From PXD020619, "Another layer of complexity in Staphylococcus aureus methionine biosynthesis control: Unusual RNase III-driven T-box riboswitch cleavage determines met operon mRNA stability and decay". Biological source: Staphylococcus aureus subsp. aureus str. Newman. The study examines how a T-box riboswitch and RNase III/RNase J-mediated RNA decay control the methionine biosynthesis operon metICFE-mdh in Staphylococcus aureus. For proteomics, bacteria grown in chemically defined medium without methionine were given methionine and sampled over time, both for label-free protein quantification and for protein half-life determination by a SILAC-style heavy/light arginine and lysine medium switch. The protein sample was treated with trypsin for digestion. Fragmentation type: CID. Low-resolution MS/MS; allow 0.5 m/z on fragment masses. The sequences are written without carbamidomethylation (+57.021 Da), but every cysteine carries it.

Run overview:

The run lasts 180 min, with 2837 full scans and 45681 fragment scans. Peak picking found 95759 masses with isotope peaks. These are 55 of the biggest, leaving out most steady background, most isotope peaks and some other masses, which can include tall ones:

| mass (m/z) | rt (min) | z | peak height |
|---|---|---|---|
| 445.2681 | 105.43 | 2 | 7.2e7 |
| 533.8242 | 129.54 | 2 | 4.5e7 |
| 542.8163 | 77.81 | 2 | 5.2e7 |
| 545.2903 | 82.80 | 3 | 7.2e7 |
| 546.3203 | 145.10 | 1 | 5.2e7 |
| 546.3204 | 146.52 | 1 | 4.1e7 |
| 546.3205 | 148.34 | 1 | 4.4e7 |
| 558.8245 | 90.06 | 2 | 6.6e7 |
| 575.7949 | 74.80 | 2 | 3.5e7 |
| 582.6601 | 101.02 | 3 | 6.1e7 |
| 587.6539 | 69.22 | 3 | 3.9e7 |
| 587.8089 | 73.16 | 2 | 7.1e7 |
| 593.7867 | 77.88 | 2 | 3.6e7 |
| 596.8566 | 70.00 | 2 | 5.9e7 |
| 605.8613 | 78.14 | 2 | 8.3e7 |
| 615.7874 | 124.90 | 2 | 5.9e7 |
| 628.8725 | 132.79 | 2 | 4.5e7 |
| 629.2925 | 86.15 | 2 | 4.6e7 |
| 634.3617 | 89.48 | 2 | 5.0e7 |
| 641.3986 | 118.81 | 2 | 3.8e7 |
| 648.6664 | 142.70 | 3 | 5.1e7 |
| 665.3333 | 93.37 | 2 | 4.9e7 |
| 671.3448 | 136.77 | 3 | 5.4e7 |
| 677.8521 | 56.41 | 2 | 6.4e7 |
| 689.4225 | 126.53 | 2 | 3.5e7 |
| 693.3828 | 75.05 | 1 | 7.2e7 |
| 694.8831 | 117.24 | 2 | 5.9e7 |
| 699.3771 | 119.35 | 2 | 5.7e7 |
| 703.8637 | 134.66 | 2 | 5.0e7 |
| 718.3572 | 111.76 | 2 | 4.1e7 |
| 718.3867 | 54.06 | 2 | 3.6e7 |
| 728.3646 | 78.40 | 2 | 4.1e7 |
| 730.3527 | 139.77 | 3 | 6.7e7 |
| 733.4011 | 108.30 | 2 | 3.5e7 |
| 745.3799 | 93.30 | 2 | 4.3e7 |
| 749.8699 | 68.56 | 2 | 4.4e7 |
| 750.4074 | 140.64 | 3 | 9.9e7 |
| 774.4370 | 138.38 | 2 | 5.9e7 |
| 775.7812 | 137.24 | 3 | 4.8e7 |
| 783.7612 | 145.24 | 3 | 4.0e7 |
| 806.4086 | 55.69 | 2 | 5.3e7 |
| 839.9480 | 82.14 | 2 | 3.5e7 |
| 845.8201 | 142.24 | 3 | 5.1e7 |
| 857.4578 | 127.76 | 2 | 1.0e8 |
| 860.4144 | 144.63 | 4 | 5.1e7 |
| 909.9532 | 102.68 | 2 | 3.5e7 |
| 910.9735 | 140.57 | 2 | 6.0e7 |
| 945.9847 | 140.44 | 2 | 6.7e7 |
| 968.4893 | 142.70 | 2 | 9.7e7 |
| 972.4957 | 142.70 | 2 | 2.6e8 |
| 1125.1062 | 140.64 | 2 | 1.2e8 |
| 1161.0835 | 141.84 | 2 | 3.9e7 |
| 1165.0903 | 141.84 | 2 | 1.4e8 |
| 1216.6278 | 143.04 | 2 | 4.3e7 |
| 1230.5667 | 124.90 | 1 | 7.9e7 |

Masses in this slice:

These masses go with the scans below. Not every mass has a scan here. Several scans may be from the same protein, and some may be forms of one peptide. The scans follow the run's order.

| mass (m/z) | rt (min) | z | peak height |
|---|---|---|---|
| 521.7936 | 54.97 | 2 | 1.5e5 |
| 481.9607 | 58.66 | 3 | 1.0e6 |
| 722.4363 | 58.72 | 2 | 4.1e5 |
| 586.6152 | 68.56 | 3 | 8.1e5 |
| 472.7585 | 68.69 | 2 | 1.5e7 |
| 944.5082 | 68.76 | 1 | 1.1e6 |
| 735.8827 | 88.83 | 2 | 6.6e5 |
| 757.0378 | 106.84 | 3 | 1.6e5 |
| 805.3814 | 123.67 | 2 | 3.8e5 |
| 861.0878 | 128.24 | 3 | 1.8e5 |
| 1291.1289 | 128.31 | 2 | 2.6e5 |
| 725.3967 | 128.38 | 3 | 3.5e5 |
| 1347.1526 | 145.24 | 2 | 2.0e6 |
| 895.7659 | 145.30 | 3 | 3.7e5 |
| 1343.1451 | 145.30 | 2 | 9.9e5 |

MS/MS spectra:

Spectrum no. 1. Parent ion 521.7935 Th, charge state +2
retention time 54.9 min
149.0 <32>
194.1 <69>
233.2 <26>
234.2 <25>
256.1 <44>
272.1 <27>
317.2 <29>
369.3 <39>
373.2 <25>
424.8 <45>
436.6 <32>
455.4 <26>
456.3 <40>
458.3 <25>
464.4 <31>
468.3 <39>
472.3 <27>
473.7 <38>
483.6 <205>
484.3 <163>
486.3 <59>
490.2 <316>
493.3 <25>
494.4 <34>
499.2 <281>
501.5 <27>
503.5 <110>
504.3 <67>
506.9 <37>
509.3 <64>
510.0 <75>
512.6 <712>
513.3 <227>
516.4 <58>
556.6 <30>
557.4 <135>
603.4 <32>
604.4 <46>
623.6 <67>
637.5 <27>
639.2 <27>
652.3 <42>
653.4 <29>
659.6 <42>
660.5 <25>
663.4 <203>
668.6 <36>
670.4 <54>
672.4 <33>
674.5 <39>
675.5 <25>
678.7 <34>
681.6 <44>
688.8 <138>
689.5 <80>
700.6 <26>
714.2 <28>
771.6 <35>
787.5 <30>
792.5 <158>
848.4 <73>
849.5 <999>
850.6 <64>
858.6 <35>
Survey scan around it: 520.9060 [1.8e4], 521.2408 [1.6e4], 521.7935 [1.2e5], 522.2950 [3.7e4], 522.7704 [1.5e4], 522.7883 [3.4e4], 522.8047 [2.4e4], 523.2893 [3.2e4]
Possible identities:
#1 VGDTITLASR[Label:13C(6)15N(4)] (prob. 90%)
Matched peaks: y4 at 456.3, y5 at 557.4, y6 at 670.4, b4 at 373.2, b5 at 486.3, b9 at 858.6, y6-H2O at 652.3, b5-H2O at 468.3, precursor-H2O++ at 512.6

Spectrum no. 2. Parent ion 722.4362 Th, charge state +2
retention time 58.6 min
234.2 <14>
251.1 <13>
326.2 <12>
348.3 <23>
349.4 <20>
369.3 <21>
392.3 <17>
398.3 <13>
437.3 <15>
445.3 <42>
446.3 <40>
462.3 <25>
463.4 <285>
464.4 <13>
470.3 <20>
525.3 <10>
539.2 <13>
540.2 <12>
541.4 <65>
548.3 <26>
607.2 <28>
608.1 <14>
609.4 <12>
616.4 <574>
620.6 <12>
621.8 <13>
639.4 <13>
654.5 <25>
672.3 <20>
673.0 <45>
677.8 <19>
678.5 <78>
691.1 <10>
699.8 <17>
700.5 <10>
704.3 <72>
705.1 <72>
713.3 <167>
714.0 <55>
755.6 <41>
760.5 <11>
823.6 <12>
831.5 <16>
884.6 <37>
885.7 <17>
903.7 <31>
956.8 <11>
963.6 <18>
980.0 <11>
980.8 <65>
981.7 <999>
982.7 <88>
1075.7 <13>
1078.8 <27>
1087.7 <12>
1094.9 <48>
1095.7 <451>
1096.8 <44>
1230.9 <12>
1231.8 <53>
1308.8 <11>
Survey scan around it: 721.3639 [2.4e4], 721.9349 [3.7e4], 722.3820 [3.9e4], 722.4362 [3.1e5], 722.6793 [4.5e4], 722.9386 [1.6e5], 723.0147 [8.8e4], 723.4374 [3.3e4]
Possible identities:
#1 VIK[Label:13C(6)15N(2)]NPETIATAIR[Label:13C(6)15N(4)] (prob. 99%)
Matched peaks: y3 at 369.3, y4 at 470.3, y5 at 541.4, y6 at 654.5, y7 at 755.6, y8 at 884.6, y9 at 981.7, y10 at 1095.7, y10++ at 548.3, y11++ at 616.4, y12++ at 673.0, b3 at 349.4, b4 at 463.4, b8 at 903.7, b10 at 1075.7, y10-NH3 at 1078.8, b4-H2O at 445.3, precursor-H2O++ at 713.3, b4 isotope at 464.4, y9 isotope at 982.7, y10 isotope at 1096.8

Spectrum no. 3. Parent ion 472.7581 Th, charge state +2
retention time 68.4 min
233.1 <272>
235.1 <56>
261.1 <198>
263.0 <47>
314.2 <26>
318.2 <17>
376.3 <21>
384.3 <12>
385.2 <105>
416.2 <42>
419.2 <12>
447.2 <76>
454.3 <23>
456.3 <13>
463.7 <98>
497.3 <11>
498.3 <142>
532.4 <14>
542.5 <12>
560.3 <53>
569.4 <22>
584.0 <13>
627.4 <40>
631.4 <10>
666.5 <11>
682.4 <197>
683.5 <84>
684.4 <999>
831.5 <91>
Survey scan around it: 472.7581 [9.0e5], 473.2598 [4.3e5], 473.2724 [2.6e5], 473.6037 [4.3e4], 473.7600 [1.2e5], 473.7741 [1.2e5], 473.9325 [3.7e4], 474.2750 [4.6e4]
Possible identities:
#1 LFGEIAER[Label:13C(6)15N(4)] (prob. 99%)
Matched peaks: y2 at 314.2, y3 at 385.2, y4 at 498.3, y5 at 627.4, y6 at 684.4, y7 at 831.5, y7++ at 416.2, b2 at 261.1, b3 at 318.2, b4 at 447.2, b5 at 560.3, b6 at 631.4, a2 at 233.1, precursor-H2O++ at 463.7

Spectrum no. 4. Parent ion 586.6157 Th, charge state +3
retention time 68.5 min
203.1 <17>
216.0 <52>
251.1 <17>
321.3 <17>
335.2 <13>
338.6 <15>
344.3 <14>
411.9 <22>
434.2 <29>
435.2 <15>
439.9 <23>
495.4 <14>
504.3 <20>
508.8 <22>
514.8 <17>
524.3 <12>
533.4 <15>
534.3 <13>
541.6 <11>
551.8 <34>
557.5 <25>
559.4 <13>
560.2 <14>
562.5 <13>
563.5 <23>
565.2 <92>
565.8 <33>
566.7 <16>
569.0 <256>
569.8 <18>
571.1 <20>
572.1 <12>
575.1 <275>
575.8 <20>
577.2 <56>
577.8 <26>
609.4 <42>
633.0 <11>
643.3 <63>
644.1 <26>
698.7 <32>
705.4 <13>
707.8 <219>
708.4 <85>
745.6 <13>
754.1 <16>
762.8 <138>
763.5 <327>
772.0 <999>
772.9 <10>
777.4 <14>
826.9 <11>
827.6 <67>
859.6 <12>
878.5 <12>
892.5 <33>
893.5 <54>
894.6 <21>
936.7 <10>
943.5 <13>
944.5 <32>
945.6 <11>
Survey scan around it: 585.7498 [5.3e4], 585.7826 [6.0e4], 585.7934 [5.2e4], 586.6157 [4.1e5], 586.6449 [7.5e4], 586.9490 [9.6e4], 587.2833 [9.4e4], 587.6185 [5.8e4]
Possible identities:
#1 SQQEDYESDILEK[Label:13C(6)15N(2)]R[Label:13C(6)15N(4)] (prob. 99%)
Matched peaks: y4 at 563.5, y7++ at 439.9, y8++ at 504.3, y10++ at 643.3, y11++ at 707.8, y12++ at 772.0, b2 at 216.0, y12-H2O++ at 762.8, b5-NH3 at 571.1

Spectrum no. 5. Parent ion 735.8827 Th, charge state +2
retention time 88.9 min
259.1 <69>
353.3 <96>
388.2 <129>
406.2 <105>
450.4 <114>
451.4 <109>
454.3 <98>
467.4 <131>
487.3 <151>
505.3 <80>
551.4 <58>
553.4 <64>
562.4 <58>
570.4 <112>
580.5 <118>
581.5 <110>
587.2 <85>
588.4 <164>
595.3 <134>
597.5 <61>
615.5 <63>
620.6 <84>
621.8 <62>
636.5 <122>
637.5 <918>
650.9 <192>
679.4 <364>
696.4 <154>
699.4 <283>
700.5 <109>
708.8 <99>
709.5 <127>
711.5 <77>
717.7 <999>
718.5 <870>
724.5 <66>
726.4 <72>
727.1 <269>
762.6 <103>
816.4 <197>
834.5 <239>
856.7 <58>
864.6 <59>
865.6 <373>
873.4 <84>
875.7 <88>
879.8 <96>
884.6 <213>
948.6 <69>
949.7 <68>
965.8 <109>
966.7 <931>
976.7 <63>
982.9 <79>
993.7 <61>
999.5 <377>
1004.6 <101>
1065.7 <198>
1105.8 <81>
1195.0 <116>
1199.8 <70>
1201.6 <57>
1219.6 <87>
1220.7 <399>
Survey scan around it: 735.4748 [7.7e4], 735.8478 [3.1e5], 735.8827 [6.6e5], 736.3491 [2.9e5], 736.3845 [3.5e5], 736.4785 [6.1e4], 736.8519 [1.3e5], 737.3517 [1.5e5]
Possible identities:
#1 EFEVTEVGINTPK[Label:13C(6)15N(2)] (prob. 99%)
Matched peaks: y3 at 353.3, y4 at 467.4, y5 at 580.5, y6 at 637.5, y8 at 865.6, y9 at 966.7, y10 at 1065.7, b3 at 406.2, b4 at 505.3, b7 at 834.5, b9 at 1004.6, b11 at 1219.6, y4-NH3 at 450.4, y5-H2O at 562.4, y9-H2O at 948.6, b2-H2O at 259.1, b3-H2O at 388.2, b4-H2O at 487.3, b5-H2O at 588.4, b11-H2O at 1201.6, precursor-H2O++ at 727.1

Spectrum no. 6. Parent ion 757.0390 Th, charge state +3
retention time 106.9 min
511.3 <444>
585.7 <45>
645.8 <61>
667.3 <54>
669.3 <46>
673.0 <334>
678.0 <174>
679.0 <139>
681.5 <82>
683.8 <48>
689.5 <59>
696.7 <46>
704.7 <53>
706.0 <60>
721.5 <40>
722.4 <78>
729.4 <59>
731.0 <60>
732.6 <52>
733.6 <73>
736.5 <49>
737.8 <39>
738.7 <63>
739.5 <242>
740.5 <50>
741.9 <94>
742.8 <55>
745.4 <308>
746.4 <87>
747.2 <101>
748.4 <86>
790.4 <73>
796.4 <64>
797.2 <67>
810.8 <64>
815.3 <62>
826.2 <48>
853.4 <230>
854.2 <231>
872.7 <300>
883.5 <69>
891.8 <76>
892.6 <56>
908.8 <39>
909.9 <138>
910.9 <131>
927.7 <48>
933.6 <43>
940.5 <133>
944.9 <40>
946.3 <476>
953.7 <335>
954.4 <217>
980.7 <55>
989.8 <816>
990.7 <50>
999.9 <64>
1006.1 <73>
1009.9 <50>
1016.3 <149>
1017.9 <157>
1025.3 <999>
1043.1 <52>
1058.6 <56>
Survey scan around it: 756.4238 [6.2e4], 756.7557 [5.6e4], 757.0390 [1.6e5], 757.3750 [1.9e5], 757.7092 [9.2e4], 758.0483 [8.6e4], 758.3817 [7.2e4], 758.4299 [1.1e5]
Possible identities:
#1 GYASFDYEFIENK[Label:13C(6)15N(2)]ESNLVK[Label:13C(6)15N(2)] (prob. 35%)
#2 another sequence or form (prob. 65%)
Matched peaks: y14++ at 872.7, y15++ at 946.3, y16++ at 989.8, y17++ at 1025.3

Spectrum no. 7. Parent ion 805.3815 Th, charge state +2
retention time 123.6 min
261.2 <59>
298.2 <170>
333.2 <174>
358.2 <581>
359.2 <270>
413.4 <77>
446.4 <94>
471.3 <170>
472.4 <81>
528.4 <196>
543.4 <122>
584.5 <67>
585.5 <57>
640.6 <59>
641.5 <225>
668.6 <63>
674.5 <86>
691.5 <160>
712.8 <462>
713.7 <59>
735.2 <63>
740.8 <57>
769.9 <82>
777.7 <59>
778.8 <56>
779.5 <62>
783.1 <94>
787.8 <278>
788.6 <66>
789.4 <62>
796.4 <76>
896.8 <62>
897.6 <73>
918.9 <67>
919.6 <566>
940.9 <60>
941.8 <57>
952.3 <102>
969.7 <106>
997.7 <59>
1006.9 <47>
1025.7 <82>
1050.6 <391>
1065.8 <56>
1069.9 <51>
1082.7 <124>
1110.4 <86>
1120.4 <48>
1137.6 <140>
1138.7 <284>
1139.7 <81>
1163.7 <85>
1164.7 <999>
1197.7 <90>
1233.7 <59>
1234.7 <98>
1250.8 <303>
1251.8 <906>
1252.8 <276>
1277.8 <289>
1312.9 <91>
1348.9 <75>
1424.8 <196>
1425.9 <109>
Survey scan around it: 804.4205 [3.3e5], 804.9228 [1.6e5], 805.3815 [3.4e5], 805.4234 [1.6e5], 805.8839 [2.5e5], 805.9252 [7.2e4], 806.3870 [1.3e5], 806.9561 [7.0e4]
Possible identities:
#1 GQFINMDYLDDIR[Label:13C(6)15N(4)] (prob. 99%)
Matched peaks: y2 at 298.2, y3 at 413.4, y4 at 528.4, y5 at 641.5, y7 at 919.6, y8 at 1050.6, y9 at 1164.7, y10 at 1277.8, y11 at 1424.8, y11++ at 712.8, b3 at 333.2, b4 at 446.4, b6 at 691.5, b8 at 969.7, b9 at 1082.7, b10 at 1197.7, b5-NH3 at 543.4, b6-NH3 at 674.5, b9-NH3 at 1065.8

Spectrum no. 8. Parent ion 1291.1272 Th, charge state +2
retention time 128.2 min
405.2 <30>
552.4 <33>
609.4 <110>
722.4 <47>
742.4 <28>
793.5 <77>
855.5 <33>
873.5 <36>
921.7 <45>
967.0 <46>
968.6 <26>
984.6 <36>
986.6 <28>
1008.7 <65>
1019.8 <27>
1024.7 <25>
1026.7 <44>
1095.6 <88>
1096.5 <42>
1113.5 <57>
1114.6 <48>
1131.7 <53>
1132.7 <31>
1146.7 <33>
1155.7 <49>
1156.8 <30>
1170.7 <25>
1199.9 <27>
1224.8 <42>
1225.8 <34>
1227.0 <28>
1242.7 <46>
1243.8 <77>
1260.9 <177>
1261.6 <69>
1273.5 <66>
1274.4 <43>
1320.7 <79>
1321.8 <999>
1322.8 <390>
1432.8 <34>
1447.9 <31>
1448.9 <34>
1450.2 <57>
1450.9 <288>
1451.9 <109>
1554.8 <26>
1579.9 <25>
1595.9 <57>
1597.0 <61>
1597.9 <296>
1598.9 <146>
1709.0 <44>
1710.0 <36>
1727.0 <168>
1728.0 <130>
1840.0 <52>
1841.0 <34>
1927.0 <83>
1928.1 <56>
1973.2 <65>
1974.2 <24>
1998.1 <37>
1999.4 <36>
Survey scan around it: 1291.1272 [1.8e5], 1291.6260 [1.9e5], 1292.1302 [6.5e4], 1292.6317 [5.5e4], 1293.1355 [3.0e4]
Possible identities:
#1 LQLNDASLEFEPESSQALGFGYR[Label:13C(6)15N(4)] (prob. 99%)
Matched peaks: y3 at 405.2, y4 at 552.4, y5 at 609.4, y6 at 722.4, y7 at 793.5, y8 at 921.7, y9 at 1008.7, y10 at 1095.6, y11 at 1224.8, y12 at 1321.8, y13 at 1450.9, y14 at 1597.9, y15 at 1727.0, y16 at 1840.0, y17 at 1927.0, y18 at 1998.1, y21++ at 1170.7, b9 at 984.6, b10 at 1131.7, b11 at 1260.9, b18 at 1973.2, y13-H2O at 1432.8, y14-H2O at 1579.9, y15-H2O at 1709.0, b11-H2O at 1242.7, b11-NH3 at 1243.8, y10 isotope at 1096.5, b10 isotope at 1132.7, y11 isotope at 1225.8, y12 isotope at 1322.8, y13 isotope at 1451.9, y14 isotope at 1598.9, y15 isotope at 1728.0, y16 isotope at 1841.0, y17 isotope at 1928.1, b18 isotope at 1974.2

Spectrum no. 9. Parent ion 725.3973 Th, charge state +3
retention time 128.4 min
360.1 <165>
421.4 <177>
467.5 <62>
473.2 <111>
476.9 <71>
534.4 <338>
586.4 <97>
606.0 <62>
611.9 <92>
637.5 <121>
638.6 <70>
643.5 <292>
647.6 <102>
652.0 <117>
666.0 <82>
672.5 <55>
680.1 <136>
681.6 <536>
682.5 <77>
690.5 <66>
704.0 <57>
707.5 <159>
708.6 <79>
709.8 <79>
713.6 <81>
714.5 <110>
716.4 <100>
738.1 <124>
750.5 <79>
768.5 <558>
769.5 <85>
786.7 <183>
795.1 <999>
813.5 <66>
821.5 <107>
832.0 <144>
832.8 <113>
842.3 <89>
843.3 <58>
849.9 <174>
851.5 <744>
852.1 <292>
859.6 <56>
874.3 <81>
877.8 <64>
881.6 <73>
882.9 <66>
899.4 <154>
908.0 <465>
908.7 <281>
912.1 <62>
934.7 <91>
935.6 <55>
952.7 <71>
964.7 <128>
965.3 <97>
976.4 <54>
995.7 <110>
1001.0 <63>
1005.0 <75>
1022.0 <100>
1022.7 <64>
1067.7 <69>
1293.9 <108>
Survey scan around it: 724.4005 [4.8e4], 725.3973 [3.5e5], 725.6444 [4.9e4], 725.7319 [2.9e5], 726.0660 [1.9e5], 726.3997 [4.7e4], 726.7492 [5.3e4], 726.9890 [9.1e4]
Possible identities:
#1 MDILLNGDK[Label:13C(6)15N(2)]VDALSFIVHR[Label:13C(6)15N(4)] (prob. 99%)
Matched peaks: y3 at 421.4, y4 at 534.4, y5 at 681.6, y6 at 768.5, y7 at 881.6, y8 at 952.7, y8++ at 476.9, y9 at 1067.7, y11++ at 652.0, y13++ at 738.1, y14++ at 795.1, y15++ at 851.5, y16++ at 908.0, y16+++ at 606.0, y17++ at 964.7, y18++ at 1022.0, b3 at 360.1, b4 at 473.2, b5 at 586.4, b11++ at 611.9, b12 at 1293.9, b12++ at 647.6, b13++ at 704.0, b16++ at 877.8, b18++ at 995.7, y6-H2O at 750.5, y8-H2O at 934.7, a6 at 672.5, y6 isotope at 769.5

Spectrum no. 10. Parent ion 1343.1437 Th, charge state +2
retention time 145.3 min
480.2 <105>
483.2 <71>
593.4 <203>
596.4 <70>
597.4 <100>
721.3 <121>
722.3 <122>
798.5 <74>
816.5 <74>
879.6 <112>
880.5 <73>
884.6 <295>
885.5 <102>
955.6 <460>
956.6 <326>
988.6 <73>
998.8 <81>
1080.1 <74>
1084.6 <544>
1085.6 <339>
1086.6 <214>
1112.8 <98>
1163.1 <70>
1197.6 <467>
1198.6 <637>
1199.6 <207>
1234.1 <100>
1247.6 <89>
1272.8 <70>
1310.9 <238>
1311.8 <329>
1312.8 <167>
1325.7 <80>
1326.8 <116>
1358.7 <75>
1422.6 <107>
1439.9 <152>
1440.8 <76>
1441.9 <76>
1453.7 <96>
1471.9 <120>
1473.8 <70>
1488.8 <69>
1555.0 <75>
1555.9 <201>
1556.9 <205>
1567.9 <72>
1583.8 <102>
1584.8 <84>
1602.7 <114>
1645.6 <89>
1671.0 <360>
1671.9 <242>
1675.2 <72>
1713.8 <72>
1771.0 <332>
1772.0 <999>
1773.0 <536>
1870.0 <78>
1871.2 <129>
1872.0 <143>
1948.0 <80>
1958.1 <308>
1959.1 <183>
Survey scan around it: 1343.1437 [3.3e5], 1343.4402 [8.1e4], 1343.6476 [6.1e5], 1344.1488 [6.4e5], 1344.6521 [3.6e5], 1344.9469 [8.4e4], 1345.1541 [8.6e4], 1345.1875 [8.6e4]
Possible identities:
#1 ESNGLIDSVTDDEILEAYQLMTTK (prob. 99%)
Matched peaks: y4 at 480.2, y5 at 593.4, y7 at 884.6, y8 at 955.6, y9 at 1084.6, y10 at 1197.6, y11 at 1310.9, y12 at 1439.9, y13 at 1555.0, y15 at 1771.0, y16 at 1870.0, b8 at 816.5, b14 at 1488.8, b5-H2O at 483.2, b6-H2O at 596.4, b6-NH3 at 597.4, b8-H2O at 798.5, b13-NH3 at 1358.7, b15-H2O at 1583.8, b16-NH3 at 1713.8, b18-NH3 at 1948.0, a10 at 988.6, y7 isotope at 885.5, y8 isotope at 956.6, y9 isotope at 1085.6, y12 isotope at 1440.8

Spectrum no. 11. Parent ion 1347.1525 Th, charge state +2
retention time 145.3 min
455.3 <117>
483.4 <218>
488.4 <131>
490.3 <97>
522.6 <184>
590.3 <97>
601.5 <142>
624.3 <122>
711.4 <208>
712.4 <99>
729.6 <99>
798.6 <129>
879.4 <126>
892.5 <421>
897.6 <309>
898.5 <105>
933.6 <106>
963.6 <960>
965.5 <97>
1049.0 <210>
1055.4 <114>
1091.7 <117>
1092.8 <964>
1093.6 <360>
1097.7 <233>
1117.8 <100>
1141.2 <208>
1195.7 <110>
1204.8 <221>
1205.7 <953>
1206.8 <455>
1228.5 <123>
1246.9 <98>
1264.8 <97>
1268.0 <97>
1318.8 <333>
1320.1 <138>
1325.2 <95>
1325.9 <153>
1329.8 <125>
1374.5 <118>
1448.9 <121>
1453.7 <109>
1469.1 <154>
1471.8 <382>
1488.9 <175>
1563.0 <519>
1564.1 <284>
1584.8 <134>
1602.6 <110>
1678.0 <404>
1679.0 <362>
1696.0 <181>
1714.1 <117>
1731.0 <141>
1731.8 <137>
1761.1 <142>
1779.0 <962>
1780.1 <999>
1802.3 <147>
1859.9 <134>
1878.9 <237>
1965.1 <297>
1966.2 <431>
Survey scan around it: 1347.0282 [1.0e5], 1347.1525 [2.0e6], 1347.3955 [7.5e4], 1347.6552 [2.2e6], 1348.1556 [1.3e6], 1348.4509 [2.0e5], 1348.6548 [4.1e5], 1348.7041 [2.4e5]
Against scan 10, the neutral mass is about 8.02 Da heavier. Recurring here: scan 10's b14. Shifted by that mass: that scan's y4 to 488.4, y5 to 601.5, y7 to 892.5, y8 to 963.6, y9 to 1092.8.
Possible identities:
#1 ESNGLIDSVTDDEILEAYQLMTTK[Label:13C(6)15N(2)] (prob. 99%)
Matched peaks: y4 at 488.4, y5 at 601.5, y7 at 892.5, y8 at 963.6, y9 at 1092.8, y10 at 1205.7, y11 at 1318.8, y13 at 1563.0, y14 at 1678.0, y15 at 1779.0, y17 at 1965.1, b14 at 1488.9, b16 at 1731.0, y15-H2O at 1761.1, b5-H2O at 483.4, b7-H2O at 711.4, b8-H2O at 798.6, b9-H2O at 897.6, b14-NH3 at 1471.8, b15-NH3 at 1584.8, y6 or b7 at 729.6, y9 isotope at 1093.6, y10 isotope at 1206.8, y13 isotope at 1564.1, y14 isotope at 1679.0, y15 isotope at 1780.1, y17 isotope at 1966.2

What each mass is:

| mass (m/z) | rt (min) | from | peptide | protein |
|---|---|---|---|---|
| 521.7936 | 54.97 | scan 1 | VGDTITLASR[Label:13C(6)15N(4)] | lepA |
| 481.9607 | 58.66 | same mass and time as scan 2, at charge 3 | VIK[Label:13C(6)15N(2)]NPETIATAIR[Label:13C(6)15N(4)] | thrC |
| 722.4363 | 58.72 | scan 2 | VIK[Label:13C(6)15N(2)]NPETIATAIR[Label:13C(6)15N(4)] | thrC |
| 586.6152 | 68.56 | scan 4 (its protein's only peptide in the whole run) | SQQEDYESDILEK[Label:13C(6)15N(2)]R[Label:13C(6)15N(4)] | Glycine betaine transporter 1 (A0A0H3K8I4) (rests on one peptide) |
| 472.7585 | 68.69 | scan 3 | LFGEIAER[Label:13C(6)15N(4)] | rplQ |
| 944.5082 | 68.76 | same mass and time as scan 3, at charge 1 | LFGEIAER[Label:13C(6)15N(4)] | rplQ |
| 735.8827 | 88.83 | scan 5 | EFEVTEVGINTPK[Label:13C(6)15N(2)] | lepA |
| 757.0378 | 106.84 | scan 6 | GYASFDYEFIENK[Label:13C(6)15N(2)]ESNLVK[Label:13C(6)15N(2)] (only a guess) | lepA, if the peptide is right |
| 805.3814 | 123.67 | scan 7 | GQFINMDYLDDIR[Label:13C(6)15N(4)] | lepA |
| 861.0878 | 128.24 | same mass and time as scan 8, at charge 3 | LQLNDASLEFEPESSQALGFGYR[Label:13C(6)15N(4)] | lepA |
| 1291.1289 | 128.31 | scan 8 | LQLNDASLEFEPESSQALGFGYR[Label:13C(6)15N(4)] | lepA |
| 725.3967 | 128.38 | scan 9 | MDILLNGDK[Label:13C(6)15N(2)]VDALSFIVHR[Label:13C(6)15N(4)] | lepA |
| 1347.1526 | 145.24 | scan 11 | ESNGLIDSVTDDEILEAYQLMTTK[Label:13C(6)15N(2)] | thrC |
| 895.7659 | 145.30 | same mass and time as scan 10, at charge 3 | ESNGLIDSVTDDEILEAYQLMTTK | thrC |
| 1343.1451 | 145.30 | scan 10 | ESNGLIDSVTDDEILEAYQLMTTK | thrC |

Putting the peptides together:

- Scans 1, 5, 7, 8 and 9: 5 peptides of Elongation factor 4 (lepA, A6QHC7). These scans cover residues 240-252, 279-288, 326-348, 436-448 and 493-511 of its 607 residues. Scan 6 may belong here too.
- Scans 2, 10 and 11: 2 peptides of Threonine synthase (thrC, A0A0H3KG89). These scans cover residues 230-242 and 258-281 of its 353 residues.